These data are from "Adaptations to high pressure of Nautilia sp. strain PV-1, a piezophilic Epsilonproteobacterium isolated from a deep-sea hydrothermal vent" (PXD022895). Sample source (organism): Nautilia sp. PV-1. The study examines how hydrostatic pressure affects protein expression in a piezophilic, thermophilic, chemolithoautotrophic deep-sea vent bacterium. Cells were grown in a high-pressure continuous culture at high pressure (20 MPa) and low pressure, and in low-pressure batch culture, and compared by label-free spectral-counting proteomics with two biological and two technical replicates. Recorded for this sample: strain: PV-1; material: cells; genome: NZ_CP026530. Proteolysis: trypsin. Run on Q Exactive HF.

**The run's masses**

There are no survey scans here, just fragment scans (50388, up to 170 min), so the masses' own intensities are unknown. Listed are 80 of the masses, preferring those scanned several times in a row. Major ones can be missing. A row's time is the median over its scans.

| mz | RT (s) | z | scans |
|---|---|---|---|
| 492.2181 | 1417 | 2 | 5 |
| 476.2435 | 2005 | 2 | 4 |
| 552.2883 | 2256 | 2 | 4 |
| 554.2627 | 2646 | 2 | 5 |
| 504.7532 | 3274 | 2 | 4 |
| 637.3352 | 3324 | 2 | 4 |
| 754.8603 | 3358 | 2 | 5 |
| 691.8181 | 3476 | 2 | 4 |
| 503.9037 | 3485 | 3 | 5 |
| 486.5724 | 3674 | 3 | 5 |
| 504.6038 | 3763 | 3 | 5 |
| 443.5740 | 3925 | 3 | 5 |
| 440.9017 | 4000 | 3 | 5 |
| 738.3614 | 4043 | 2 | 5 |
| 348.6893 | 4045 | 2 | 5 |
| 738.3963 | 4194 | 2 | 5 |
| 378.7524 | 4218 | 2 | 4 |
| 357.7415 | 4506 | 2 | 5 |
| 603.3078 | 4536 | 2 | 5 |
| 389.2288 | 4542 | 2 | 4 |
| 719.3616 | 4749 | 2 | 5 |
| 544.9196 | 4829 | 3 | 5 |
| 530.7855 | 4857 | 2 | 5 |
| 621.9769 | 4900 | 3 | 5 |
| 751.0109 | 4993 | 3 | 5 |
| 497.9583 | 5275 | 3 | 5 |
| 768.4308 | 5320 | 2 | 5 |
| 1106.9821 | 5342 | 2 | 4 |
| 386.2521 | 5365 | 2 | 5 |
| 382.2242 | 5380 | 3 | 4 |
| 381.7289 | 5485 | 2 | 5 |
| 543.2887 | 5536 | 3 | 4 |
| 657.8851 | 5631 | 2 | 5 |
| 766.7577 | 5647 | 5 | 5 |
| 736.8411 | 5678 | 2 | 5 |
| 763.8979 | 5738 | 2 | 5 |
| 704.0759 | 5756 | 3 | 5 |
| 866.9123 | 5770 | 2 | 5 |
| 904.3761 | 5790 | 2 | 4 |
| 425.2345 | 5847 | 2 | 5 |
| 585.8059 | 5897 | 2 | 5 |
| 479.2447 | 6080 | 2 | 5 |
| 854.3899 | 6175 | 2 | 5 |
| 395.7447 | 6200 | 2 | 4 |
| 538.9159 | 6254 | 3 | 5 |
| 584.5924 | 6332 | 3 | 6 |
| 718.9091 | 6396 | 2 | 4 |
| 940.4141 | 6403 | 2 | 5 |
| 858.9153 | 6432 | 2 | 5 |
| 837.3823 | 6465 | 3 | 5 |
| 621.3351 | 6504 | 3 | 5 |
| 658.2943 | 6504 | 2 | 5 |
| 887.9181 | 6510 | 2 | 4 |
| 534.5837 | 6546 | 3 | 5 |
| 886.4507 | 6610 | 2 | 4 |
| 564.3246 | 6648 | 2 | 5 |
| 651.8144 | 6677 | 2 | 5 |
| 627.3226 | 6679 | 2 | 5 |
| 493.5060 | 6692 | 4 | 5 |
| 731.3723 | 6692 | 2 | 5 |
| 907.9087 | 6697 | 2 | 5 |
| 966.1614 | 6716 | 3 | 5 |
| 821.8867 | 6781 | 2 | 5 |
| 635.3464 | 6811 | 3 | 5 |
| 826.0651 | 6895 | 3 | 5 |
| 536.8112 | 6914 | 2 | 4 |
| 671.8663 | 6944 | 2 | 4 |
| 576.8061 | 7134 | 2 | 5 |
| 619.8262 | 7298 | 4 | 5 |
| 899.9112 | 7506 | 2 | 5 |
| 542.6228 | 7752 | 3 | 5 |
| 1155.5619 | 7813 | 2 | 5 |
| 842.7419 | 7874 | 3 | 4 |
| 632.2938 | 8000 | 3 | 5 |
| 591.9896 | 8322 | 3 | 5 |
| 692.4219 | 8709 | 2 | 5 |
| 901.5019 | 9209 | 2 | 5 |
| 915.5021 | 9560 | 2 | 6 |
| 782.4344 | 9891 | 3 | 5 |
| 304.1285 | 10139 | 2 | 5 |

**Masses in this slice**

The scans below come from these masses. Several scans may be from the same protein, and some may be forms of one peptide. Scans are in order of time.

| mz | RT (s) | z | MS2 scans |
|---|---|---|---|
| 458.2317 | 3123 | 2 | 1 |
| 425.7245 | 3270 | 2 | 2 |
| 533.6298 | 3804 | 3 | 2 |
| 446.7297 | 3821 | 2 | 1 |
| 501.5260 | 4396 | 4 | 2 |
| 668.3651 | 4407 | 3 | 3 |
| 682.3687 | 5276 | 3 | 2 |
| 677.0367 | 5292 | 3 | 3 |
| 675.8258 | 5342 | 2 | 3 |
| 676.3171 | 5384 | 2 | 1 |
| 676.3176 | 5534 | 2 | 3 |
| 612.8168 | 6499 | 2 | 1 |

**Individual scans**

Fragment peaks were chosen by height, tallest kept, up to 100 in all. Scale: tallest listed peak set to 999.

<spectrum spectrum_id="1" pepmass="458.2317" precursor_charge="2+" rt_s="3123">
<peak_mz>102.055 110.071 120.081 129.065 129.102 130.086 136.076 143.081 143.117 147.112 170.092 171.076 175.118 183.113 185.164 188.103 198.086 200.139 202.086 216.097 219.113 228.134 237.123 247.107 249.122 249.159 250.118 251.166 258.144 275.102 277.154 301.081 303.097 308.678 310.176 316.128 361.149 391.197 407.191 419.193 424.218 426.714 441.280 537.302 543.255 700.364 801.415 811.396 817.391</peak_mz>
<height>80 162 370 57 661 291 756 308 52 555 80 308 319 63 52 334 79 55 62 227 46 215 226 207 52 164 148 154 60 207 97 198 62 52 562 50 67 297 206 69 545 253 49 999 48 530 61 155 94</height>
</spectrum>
Rank 1: NTYLNYK (99%)
From: DUF2393 domain-containing protein (NAMH_1556, B9L6F7, Nautilia profundicola)
Identified fragments: y1-H2O 129.102, y1-NH3 130.086, immonium Y 136.076, y1 147.112, a2 188.103, b2-H2O 198.086, int LN-CO 200.139, b2 216.097, int LN 228.134, int YL-CO 249.159, int YL 277.154, y2 310.176, b3-H2O 361.149, int YLN 391.197, y3-NH3 407.191, y3 424.218, y4 537.302, y5 700.364, y6 801.415

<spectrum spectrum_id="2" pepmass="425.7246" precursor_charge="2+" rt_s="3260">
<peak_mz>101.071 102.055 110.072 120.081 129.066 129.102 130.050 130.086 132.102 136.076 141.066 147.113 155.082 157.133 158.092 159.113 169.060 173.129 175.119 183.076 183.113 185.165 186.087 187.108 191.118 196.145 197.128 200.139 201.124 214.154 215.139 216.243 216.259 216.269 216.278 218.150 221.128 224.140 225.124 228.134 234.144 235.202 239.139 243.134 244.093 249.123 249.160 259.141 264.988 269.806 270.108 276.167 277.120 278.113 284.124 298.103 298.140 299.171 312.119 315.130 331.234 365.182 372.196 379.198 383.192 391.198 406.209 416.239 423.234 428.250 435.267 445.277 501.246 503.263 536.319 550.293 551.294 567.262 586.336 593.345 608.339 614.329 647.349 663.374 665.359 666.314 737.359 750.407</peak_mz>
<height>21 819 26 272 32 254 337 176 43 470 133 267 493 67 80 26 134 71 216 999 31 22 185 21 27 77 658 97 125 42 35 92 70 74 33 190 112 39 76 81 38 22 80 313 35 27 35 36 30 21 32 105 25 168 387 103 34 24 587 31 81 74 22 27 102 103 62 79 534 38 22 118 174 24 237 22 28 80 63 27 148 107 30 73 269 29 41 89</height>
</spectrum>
Rank 1: ANELFTR (95%)
From: ATP-citrate synthase (ATP-citrate (Pro-S-)-lyase) (NAMH_0714, B9L917, Nautilia profundicola)
Identified fragments: immonium E 102.055, immonium F 120.081, a2 158.092, b2-NH3 169.060, y1 175.119, b2 186.087, y2-NH3 259.141, y2 276.167, b3-NH3 298.103, b3 315.130, y3-NH3 406.209, y3 423.234, y4 536.319, y5-H2O 647.349, y5 665.359

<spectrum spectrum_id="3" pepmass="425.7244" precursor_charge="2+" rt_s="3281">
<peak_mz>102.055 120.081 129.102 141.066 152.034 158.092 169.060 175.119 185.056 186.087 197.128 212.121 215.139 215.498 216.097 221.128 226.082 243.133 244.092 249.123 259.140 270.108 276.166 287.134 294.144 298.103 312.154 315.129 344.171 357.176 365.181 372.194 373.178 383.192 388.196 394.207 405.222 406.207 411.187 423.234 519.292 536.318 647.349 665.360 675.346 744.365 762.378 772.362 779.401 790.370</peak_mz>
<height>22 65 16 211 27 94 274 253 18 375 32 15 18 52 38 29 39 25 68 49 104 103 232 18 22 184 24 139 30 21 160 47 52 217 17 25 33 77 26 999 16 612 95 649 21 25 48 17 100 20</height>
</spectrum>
The same precursor as scan 2 and at about the same time. Recurring here: scan 2's b2, b3, y1, y2, y3, y4 and y5.
Rank 1: ANELFTR (99%)
From: ATP-citrate synthase (ATP-citrate (Pro-S-)-lyase) (NAMH_0714, B9L917, Nautilia profundicola)
Identified fragments: immonium E 102.055, immonium F 120.081, a2 158.092, b2-NH3 169.060, y1 175.119, b2 186.087, int EL-CO 215.139, int NE-CO 216.097, int FT-CO 221.128, int NE-H2O 226.082, int EL 243.133, int NE 244.092, int FT 249.123, y2-NH3 259.140, y2 276.166, a3 287.134, b3-NH3 298.103, b3 315.129, int NEL 357.176, y3-H2O 405.222, y3-NH3 406.207, b4-NH3 411.187, y3 423.234, y4-NH3 519.292, y4 536.318, y5-H2O 647.349, y5 665.360, y6-NH3 762.378, y6 779.401

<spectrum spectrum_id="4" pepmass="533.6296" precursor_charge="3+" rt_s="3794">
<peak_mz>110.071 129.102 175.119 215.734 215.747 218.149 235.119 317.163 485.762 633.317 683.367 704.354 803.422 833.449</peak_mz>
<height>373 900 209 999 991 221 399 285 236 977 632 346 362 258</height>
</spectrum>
Rank 1: EKPSVAAIVAPTSSNK (90%)
From: ATP-citrate synthase (ATP-citrate (Pro-S-)-lyase) (NAMH_0714, B9L917, Nautilia profundicola)
Identified fragments: y1-H2O 129.102, y6^2 317.163, y10-NH3^2 485.762, y6 633.317, b7 683.367, y7 704.354, y8 803.422

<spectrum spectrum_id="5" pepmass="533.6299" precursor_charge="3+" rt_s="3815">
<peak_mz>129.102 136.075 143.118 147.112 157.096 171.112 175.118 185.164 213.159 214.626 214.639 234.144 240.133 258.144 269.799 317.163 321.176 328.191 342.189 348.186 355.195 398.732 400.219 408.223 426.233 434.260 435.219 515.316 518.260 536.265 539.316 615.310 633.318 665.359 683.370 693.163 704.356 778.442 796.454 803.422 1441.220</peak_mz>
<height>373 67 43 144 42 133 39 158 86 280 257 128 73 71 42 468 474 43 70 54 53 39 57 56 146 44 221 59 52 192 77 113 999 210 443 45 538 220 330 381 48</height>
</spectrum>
The same precursor as scan 4 and at about the same time. The peaks in common include scan 4's b7, y6, y6^2, y7 and y8.
Rank 1: EKPSVAAIVAPTSSNK (99%)
From: ATP-citrate synthase (ATP-citrate (Pro-S-)-lyase) (NAMH_0714, B9L917, Nautilia profundicola)
Identified fragments: y1-H2O 129.102, int VA-CO 143.118, y1 147.112, int VA 171.112, int IV-CO 185.164, int IV 213.159, b2-H2O 240.133, b2 258.144, y6^2 317.163, b7^2 342.189, y3 348.186, b3 355.195, b8^2 398.732, int PSVAA 426.233, y4 435.219, y5-H2O 518.260, y5 536.265, int PSVAAI 539.316, y6-H2O 615.310, y6 633.318, b7-H2O 665.359, b7 683.370, y7 704.356, b8-H2O 778.442, b8 796.454, y8 803.422

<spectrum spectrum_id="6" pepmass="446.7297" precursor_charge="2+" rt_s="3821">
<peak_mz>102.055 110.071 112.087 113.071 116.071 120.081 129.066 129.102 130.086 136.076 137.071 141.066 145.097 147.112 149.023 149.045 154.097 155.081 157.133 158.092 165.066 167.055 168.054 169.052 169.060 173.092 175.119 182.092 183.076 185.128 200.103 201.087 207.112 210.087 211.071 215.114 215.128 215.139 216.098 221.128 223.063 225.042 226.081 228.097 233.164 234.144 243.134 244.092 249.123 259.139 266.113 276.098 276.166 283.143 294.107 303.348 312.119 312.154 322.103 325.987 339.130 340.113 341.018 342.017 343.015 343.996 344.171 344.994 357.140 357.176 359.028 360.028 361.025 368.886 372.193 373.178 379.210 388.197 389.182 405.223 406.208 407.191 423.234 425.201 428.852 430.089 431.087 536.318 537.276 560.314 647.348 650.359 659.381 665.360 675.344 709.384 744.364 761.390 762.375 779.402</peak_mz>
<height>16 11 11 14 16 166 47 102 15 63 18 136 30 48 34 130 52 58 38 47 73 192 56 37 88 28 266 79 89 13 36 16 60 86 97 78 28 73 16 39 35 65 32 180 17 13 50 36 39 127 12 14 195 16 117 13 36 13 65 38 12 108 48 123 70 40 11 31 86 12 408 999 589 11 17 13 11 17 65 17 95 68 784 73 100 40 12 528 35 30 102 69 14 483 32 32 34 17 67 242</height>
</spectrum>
Relative to scan 2, the neutral mass is about 42.01 Da heavier. Shared peaks include that scan's y1, y2, y3, y4 and y5. Moved by the same mass: that scan's b2 to 228.097, b3 to 357.140.
Rank 1: [Acetyl]-ANELFTR (99%)
From: ATP-citrate synthase (ATP-citrate (Pro-S-)-lyase) (NAMH_0714, B9L917, Nautilia profundicola)
Identified fragments: immonium E 102.055, immonium R-NH3 112.087, immonium F 120.081, y1-NH3 158.092, y1 175.119, a2 200.103, b2-H2O 210.087, b2-NH3 211.071, int EL-CO 215.139, int NE-CO 216.098, int FT-CO 221.128, int NE-H2O 226.081, b2 228.097, int EL 243.134, int NE 244.092, int FT 249.123, y2-NH3 259.139, y2 276.166, b3-H2O 339.130, b3-NH3 340.113, b3 357.140, int NEL 357.176, y3-H2O 405.223, y3-NH3 406.208, y3 423.234, y4 536.318, y5-H2O 647.348, y5 665.360, y6-H2O 761.390, y6-NH3 762.375, y6 779.402

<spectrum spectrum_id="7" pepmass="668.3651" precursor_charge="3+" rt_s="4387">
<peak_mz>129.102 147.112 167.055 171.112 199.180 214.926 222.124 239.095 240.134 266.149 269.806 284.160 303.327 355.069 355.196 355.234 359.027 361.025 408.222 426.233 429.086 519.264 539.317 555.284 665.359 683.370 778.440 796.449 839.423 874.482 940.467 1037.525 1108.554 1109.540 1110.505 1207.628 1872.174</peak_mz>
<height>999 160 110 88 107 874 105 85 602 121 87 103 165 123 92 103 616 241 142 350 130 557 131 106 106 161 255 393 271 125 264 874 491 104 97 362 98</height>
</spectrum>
Relative to scan 5, this peptide measures about 404.21 Da heavier. Shared peaks include that scan's b3, b7, b8 and y1. Moved by the same mass, divided by the ion's charge: that scan's y4 to 839.423 (y7 here), y5 to 940.467 (y8 here), y6 to 1037.525 (y9 here), y6^2 to 519.264 (y9^2 here), y7 to 1108.554 (y10 here).
Rank 1: EKPSVAAIVAPTSSNKFEK (99%)
From: ATP-citrate synthase (ATP-citrate (Pro-S-)-lyase) (NAMH_0714, B9L917, Nautilia profundicola)
Identified fragments: y1-H2O 129.102, y1 147.112, int VA 171.112, b2-H2O 240.134, int PSV-H2O 266.149, int PSV 284.160, b3 355.196, int VAAI 355.234, int PSVAA 426.233, y9^2 519.264, int PSVAAI 539.317, y5 665.359, b7 683.370, b8-H2O 778.440, b8 796.449, y7 839.423, y8 940.467, y9 1037.525, y10 1108.554, y11 1207.628

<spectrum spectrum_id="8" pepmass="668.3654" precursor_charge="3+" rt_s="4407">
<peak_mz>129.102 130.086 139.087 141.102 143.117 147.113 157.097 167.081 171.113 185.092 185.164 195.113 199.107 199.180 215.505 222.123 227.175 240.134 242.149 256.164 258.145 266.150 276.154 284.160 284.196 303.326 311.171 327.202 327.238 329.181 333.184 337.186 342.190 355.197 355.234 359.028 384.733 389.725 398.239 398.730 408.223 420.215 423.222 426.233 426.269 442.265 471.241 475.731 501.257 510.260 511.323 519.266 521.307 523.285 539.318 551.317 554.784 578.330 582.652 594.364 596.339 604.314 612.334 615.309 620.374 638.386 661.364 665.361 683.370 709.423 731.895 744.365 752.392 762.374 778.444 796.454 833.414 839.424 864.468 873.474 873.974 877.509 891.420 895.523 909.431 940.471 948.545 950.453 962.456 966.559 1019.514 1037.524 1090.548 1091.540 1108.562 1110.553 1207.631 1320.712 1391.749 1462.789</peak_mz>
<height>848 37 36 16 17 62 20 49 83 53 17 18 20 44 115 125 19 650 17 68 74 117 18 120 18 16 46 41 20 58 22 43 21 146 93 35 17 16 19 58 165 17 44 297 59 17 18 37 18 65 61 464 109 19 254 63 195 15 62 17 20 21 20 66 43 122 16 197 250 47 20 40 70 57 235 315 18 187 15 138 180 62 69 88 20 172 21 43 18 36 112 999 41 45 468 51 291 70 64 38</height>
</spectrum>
The same precursor as scan 7 and at about the same time. Shared peaks include scan 7's y1, y5, y7, y8, y9, y9^2, y10 and y11.
Rank 1: EKPSVAAIVAPTSSNKFEK (99%)
From: ATP-citrate synthase (ATP-citrate (Pro-S-)-lyase) (NAMH_0714, B9L917, Nautilia profundicola)
Identified fragments: y1-H2O 129.102, y1-NH3 130.086, int VA-CO 143.117, y1 147.113, int PS-CO 157.097, int PS-H2O 167.081, int VA 171.113, int PS 185.092, int PT 199.107, b2-H2O 240.134, int VAA 242.149, int AAI 256.164, b2 258.145, int PSV-H2O 266.150, y2 276.154, int PSV 284.160, int AIV 284.196, a3 327.202, int SVAA 329.181, y5^2 333.184, b3-H2O 337.186, b7^2 342.190, b3 355.197, int VAAI 355.234, b8-H2O^2 389.725, b8^2 398.730, y7^2 420.215, y3 423.222, int PSVAA 426.233, y9-H2O^2 510.260, y9^2 519.266, b5-H2O 523.285, int PSVAAI 539.318, y4 551.317, y10^2 554.784, y17^3 582.652, y11^2 604.314, b6 612.334, int PTSSNK 615.309, y5 665.361, b7 683.370, y14^2 731.895, y6 752.392, b8-H2O 778.444, b8 796.454, y7 839.424, b17^2 864.468, y17^2 873.474, y17^2 iso1 873.974, b9-H2O 877.509, b9 895.523, y8 940.471, b10-H2O 948.545, b10 966.559, y9-H2O 1019.514, y9 1037.524, y10-H2O 1090.548, y10-NH3 1091.540, y10 1108.562, y11 1207.631, y12 1320.712, y13 1391.749, y14 1462.789

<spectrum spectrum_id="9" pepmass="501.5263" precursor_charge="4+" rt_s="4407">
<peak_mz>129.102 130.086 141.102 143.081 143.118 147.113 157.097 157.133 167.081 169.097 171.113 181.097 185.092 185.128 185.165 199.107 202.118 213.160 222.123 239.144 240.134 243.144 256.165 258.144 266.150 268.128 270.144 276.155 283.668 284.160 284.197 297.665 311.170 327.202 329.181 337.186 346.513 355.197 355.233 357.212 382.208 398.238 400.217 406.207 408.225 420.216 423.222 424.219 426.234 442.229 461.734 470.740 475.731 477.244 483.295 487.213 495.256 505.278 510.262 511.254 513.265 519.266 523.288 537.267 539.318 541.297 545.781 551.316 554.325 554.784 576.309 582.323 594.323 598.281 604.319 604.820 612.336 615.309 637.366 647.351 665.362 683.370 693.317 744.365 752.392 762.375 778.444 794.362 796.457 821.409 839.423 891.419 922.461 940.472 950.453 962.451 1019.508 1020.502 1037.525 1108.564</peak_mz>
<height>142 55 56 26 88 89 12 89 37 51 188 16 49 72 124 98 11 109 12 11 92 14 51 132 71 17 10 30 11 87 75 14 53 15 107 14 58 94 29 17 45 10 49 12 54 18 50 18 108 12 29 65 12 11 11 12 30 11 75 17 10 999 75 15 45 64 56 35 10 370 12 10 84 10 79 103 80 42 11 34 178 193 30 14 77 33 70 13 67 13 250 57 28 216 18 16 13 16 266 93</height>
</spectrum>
The same neutral mass as scan 8, at another charge and at about the same time. The peaks in common include that scan's y7, y7^2, y8, y9, y9^2, y10, y10^2 and y11^2.
Rank 1: EKPSVAAIVAPTSSNKFEK (99%)
From: ATP-citrate synthase (ATP-citrate (Pro-S-)-lyase) (NAMH_0714, B9L917, Nautilia profundicola)
Identified fragments: y1-H2O 129.102, y1-NH3 130.086, int AA 143.081, int VA-CO 143.118, y1 147.113, int PS-CO 157.097, int AI-CO 157.133, int PS-H2O 167.081, b3-H2O^2 169.097, int VA 171.113, int PT-H2O 181.097, int PS 185.092, int AI 185.128, int IV-CO 185.165, int PT 199.107, int IV 213.160, b2-H2O 240.134, int NK 243.144, int AAI 256.165, b2 258.144, int PSV-H2O 266.150, int APT 270.144, y2 276.155, int PSV 284.160, int AIV 284.197, b6-H2O^2 297.665, a3 327.202, int SVAA 329.181, b3-H2O 337.186, y9^3 346.513, b3 355.197, int VAAI 355.233, y7^2 420.216, y3 423.222, b4-H2O 424.219, int PSVAA 426.234, b4 442.229, y8-H2O^2 461.734, y8^2 470.740, int SNKF 477.244, int PTSSN 487.213, y9-H2O^2 510.262, y9^2 519.266, b5-H2O 523.288, int PSVAAI 539.318, b5 541.297, y10-H2O^2 545.781, y4 551.316, y10^2 554.784, b6-H2O 594.323, y11^2 604.319, y11^2 iso1 604.820, b6 612.336, int PTSSNK 615.309, y5-H2O 647.351, y5 665.362, b7 683.370, y6 752.392, b8-H2O 778.444, b8 796.457, y7-H2O 821.409, y7 839.423, y8-H2O 922.461, y8 940.472, y9-H2O 1019.508, y9-NH3 1020.502, y9 1037.525, y10 1108.564

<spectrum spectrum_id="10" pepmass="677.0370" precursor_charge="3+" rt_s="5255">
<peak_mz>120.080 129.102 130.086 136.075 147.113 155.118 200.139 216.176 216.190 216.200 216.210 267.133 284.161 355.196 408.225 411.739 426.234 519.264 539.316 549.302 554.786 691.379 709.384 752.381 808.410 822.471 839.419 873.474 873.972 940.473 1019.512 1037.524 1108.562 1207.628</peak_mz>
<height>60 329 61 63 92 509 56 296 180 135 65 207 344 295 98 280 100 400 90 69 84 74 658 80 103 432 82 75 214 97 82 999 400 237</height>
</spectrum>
Compared with scan 9, this peptide measures about 26.01 Da heavier. Shared peaks include scan 9's y1, y7, y8, y9, y9^2, y10 and y10^2. Moved by the same mass: scan 9's b2 to 284.161, b7 to 709.384, b8 to 822.471.
Rank 1: [Delta:H(2)C(2)]-EKPSVAAIVAPTSSNKFEK (90%)
From: ATP-citrate synthase (ATP-citrate (Pro-S-)-lyase) (NAMH_0714, B9L917, Nautilia profundicola)
Identified fragments: immonium F 120.080, y1-H2O 129.102, y1-NH3 130.086, y1 147.113, b2-NH3 267.133, b2 284.161, b7^2 355.196, b8^2 411.739, int PSVAA 426.234, y9^2 519.264, int PSVAAI 539.316, b5-H2O 549.302, y10^2 554.786, b7-H2O 691.379, b7 709.384, b8 822.471, y7 839.419, y17^2 873.474, y8 940.473, y9-H2O 1019.512, y9 1037.524, y10 1108.562, y11 1207.628

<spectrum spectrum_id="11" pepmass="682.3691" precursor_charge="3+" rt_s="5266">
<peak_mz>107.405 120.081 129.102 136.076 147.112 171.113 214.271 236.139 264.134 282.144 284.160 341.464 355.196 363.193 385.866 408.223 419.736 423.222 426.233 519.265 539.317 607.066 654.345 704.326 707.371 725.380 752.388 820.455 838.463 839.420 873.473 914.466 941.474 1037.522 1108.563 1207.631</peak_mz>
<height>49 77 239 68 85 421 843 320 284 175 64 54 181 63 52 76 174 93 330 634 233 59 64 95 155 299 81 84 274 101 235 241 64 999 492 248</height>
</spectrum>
Relative to scan 9, this peptide measures about 42.01 Da heavier. Recurring here: scan 9's y1, y3, y6, y7, y9, y9^2 and y10. Moved by the same mass: scan 9's b6 to 654.345, b7 to 725.380, b8 to 838.463.
Rank 1: [Acetyl]-EKPSVAAIVAPTSSNKFEK (80%)
From: ATP-citrate synthase (ATP-citrate (Pro-S-)-lyase) (NAMH_0714, B9L917, Nautilia profundicola), if the peptide is right
Identified fragments: immonium F 120.081, y1-H2O 129.102, y1 147.112, int VA 171.113, b2-H2O 282.144, int PSV 284.160, int PSVA 355.196, b7^2 363.193, b8^2 419.736, y3 423.222, int PSVAA 426.233, y9^2 519.265, int PSVAAI 539.317, b6 654.345, b7-H2O 707.371, b7 725.380, y6 752.388, b8-H2O 820.455, b8 838.463, y7 839.420, y17^2 873.473, b18-NH3^2 941.474, y9 1037.522, y10 1108.563, y11 1207.631

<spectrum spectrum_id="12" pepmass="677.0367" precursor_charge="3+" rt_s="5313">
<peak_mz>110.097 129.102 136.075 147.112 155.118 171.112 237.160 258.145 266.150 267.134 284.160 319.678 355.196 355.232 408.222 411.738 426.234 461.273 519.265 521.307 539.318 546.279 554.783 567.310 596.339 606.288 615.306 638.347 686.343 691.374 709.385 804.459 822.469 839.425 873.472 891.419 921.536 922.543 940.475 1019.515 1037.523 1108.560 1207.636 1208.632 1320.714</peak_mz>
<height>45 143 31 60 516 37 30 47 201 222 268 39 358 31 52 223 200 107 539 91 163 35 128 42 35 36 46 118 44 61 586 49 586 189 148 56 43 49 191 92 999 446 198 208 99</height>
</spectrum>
The same precursor as scan 10. Shared peaks include scan 10's y7, y8, y9, y9^2, y10, y10^2, y11 and y17^2.
Rank 1: [Delta:H(2)C(2)]-EKPSVAAIVAPTSSNKFEK (85%)
From: ATP-citrate synthase (ATP-citrate (Pro-S-)-lyase) (NAMH_0714, B9L917, Nautilia profundicola)
Identified fragments: y1-H2O 129.102, y1 147.112, int VA 171.112, y2-H2O 258.145, b2-H2O 266.150, b2-NH3 267.134, b2 284.160, b6^2 319.678, b7^2 355.196, int VAAI 355.232, b8^2 411.738, int PSVAA 426.234, b9^2 461.273, y9^2 519.265, a5 539.318, y10^2 554.783, b5 567.310, int PTSSNK 615.306, b6 638.347, b7-H2O 691.374, b7 709.385, b8-H2O 804.459, b8 822.469, y7 839.425, y17^2 873.472, b9 921.536, b9 iso1 922.543, y8 940.475, y9-H2O 1019.515, y9 1037.523, y10 1108.560, y11 1207.636, y11 iso1 1208.632, y12 1320.714

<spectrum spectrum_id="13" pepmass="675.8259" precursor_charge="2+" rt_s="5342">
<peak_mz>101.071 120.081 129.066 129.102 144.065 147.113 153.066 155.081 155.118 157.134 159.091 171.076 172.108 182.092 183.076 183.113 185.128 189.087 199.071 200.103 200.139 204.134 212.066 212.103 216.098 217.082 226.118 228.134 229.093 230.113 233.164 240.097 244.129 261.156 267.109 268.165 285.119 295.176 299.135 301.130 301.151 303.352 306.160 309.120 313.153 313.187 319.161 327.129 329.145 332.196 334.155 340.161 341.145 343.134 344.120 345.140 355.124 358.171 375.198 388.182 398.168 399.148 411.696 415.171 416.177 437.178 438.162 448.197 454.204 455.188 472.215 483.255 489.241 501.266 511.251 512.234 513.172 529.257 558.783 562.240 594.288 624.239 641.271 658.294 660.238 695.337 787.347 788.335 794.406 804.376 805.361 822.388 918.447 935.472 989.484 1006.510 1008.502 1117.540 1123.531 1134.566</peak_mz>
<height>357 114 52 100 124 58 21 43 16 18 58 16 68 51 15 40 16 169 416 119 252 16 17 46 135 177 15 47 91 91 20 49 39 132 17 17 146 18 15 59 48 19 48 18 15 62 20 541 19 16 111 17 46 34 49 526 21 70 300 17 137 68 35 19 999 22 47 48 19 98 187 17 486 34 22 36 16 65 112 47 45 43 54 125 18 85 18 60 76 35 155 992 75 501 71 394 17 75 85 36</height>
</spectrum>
Rank 1: DTQAIFWNNNK (99%)
From: ATP-citrate synthase (ATP-citrate (Pro-S-)-lyase) (NAMH_0714, B9L917, Nautilia profundicola)
Identified fragments: immonium Q 101.071, immonium F 120.081, y1-H2O 129.102, y1 147.113, int AI-CO 157.134, immonium W 159.091, int QA-CO 172.108, int AI 185.128, a2 189.087, b2-H2O 199.071, int QA 200.103, int TQ-H2O 212.103, b2 217.082, int NN 229.093, int TQ 230.113, y2-NH3 244.129, y2 261.156, int WN 301.130, int TQA 301.151, int FW-CO 306.160, int QAI 313.187, b3-H2O 327.129, int AIF 332.196, int FW 334.155, int NNN 343.134, b3 345.140, y3-NH3 358.171, y3 375.198, a4 388.182, b4-H2O 398.168, b4-NH3 399.148, y6^2 411.696, int WNN 415.171, b4 416.177, int FWN 448.197, y4-NH3 472.215, y4 489.241, a5 501.266, b5-H2O 511.251, b5-NH3 512.234, b5 529.257, int FWNN 562.240, y5-NH3 658.294, y6-NH3 805.361, y6 822.388, y7-NH3 918.447, y7 935.472, y8-NH3 989.484, y8 1006.510, y9-NH3 1117.540, y9 1134.566

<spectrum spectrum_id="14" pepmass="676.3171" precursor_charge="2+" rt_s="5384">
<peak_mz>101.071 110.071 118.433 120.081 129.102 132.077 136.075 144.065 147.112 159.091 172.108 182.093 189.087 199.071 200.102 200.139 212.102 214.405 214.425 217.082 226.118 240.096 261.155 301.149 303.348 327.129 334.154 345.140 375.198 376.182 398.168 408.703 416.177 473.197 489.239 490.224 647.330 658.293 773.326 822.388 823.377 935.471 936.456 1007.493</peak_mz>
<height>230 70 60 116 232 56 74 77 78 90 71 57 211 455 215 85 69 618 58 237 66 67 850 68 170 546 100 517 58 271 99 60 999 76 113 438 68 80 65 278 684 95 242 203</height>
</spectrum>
Against scan 13, the neutral mass is about 0.98 Da heavier. Recurring here: that scan's b2, b3, b4, y1 and y2. Shifted by that mass: that scan's y3 to 376.182, y4 to 490.224, y6 to 823.377, y7 to 936.456, y8 to 1007.493.
Rank 1: DTQAIFWNN[Deamidated]NK (85%); alternatively DTQAIFWN[Deamidated]NNK (5%); alternatively DTQAIFWNNN[Deamidated]K (5%)
The doubt is over which residue is modified.
From: ATP-citrate synthase (ATP-citrate (Pro-S-)-lyase) (NAMH_0714, B9L917, Nautilia profundicola)
Identified fragments, taking the likeliest candidate: immonium Q 101.071, immonium F 120.081, y1-H2O 129.102, y1 147.112, immonium W 159.091, int QA-CO 172.108, a2 189.087, b2-H2O 199.071, int QA 200.102, b2 217.082, y2 261.155, int TQA 301.149, b3-H2O 327.129, int FW 334.154, b3 345.140, y3 376.182, b4-H2O 398.168, b4 416.177, y4-NH3 473.197, y4 490.224, y6 823.377, y7 936.456, y8 1007.493

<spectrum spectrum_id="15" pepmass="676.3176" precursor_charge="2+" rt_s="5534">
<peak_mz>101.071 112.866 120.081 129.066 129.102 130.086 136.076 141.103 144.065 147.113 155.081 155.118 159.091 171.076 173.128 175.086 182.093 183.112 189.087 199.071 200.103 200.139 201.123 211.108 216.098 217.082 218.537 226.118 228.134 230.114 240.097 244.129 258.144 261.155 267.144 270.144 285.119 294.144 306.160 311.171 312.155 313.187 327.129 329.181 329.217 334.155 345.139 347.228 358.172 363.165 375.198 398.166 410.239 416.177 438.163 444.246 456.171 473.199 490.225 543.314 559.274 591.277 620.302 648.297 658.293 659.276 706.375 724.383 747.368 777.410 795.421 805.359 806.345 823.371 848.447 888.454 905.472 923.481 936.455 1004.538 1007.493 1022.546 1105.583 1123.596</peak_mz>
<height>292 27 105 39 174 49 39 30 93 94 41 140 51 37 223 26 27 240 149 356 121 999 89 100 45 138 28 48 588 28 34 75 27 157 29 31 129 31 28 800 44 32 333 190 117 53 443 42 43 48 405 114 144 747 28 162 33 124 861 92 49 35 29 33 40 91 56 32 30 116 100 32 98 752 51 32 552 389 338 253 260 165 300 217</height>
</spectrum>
The same precursor as scan 14, but 2 min later. A modification may sit on another residue here, which would move the fragments between the two sites. The peaks in common include scan 14's b3, b4, y1, y2, y4, y6, y7 and y8.
Rank 1: DTQAIFWN[Deamidated]NNK (98%)
From: ATP-citrate synthase (ATP-citrate (Pro-S-)-lyase) (NAMH_0714, B9L917, Nautilia profundicola)
Identified fragments: immonium Q 101.071, immonium F 120.081, y1-H2O 129.102, y1-NH3 130.086, y1 147.113, immonium W 159.091, a2 189.087, b2-H2O 199.071, int QA 200.103, b2 217.082, int TQ 230.114, y2-NH3 244.129, y2 261.155, int FW-CO 306.160, int QAI 313.187, b3-H2O 327.129, int FW 334.155, b3 345.139, y3-NH3 358.172, y3 375.198, b4-H2O 398.166, b4 416.177, y4-NH3 473.199, y4 490.225, y5-NH3 659.276, y6-NH3 806.345, y6 823.371, y7 936.455, y8 1007.493

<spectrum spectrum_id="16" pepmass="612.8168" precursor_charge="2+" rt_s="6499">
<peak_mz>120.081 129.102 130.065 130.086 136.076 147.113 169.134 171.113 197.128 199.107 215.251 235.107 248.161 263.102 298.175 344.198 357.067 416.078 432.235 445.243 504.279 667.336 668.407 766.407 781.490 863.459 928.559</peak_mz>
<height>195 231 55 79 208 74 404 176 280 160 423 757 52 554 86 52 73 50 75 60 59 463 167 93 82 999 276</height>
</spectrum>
Rank 1: DFVPVYVTER (95%)
From: Small ribosomal subunit protein uS19 (rpsS, B9L6M9, Nautilia profundicola)
Identified fragments: immonium F 120.081, immonium Y 136.076, int VP-CO 169.134, int VP 197.128, a2 235.107, b2 263.102, int FVP 344.198, y7^2 432.235, y4 504.279, y5 667.336, y6 766.407, y7 863.459

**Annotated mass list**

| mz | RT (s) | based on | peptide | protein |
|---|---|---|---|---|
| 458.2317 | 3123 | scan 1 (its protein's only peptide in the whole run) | NTYLNYK | DUF2393 domain-containing protein (B9L6F7) (rests on one peptide) |
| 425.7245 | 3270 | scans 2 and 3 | ANELFTR | ATP-citrate synthase (ATP-citrate (Pro-S-)-lyase) (B9L917) |
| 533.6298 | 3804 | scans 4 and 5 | EKPSVAAIVAPTSSNK | ATP-citrate synthase (ATP-citrate (Pro-S-)-lyase) (B9L917) |
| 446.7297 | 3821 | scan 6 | [Acetyl]-ANELFTR | ATP-citrate synthase (ATP-citrate (Pro-S-)-lyase) (B9L917) |
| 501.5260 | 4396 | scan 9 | EKPSVAAIVAPTSSNKFEK | ATP-citrate synthase (ATP-citrate (Pro-S-)-lyase) (B9L917) |
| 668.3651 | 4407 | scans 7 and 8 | EKPSVAAIVAPTSSNKFEK | ATP-citrate synthase (ATP-citrate (Pro-S-)-lyase) (B9L917) |
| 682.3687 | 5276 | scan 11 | [Acetyl]-EKPSVAAIVAPTSSNKFEK (uncertain) | ATP-citrate synthase (ATP-citrate (Pro-S-)-lyase) (B9L917), if the peptide is right |
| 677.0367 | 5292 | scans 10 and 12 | [Delta:H(2)C(2)]-EKPSVAAIVAPTSSNKFEK | ATP-citrate synthase (ATP-citrate (Pro-S-)-lyase) (B9L917) |
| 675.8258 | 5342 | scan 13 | DTQAIFWNNNK | ATP-citrate synthase (ATP-citrate (Pro-S-)-lyase) (B9L917) |
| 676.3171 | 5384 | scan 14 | DTQAIFWNN[Deamidated]NK (site uncertain) | ATP-citrate synthase (ATP-citrate (Pro-S-)-lyase) (B9L917) |
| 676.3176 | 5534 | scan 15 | DTQAIFWN[Deamidated]NNK | ATP-citrate synthase (ATP-citrate (Pro-S-)-lyase) (B9L917) |
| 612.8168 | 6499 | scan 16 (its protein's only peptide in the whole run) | DFVPVYVTER | rpsS (rests on one peptide) |

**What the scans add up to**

- Scans 2, 3, 4, 5, 6, 7, 8, 9, 10, 12, 13, 14 and 15: 4 peptides of ATP-citrate synthase (ATP-citrate (Pro-S-)-lyase) (NAMH_0714, B9L917, Nautilia profundicola). These scans cover residues 2-19 and 35-53 of its 615 residues. Scan 11 may belong here too.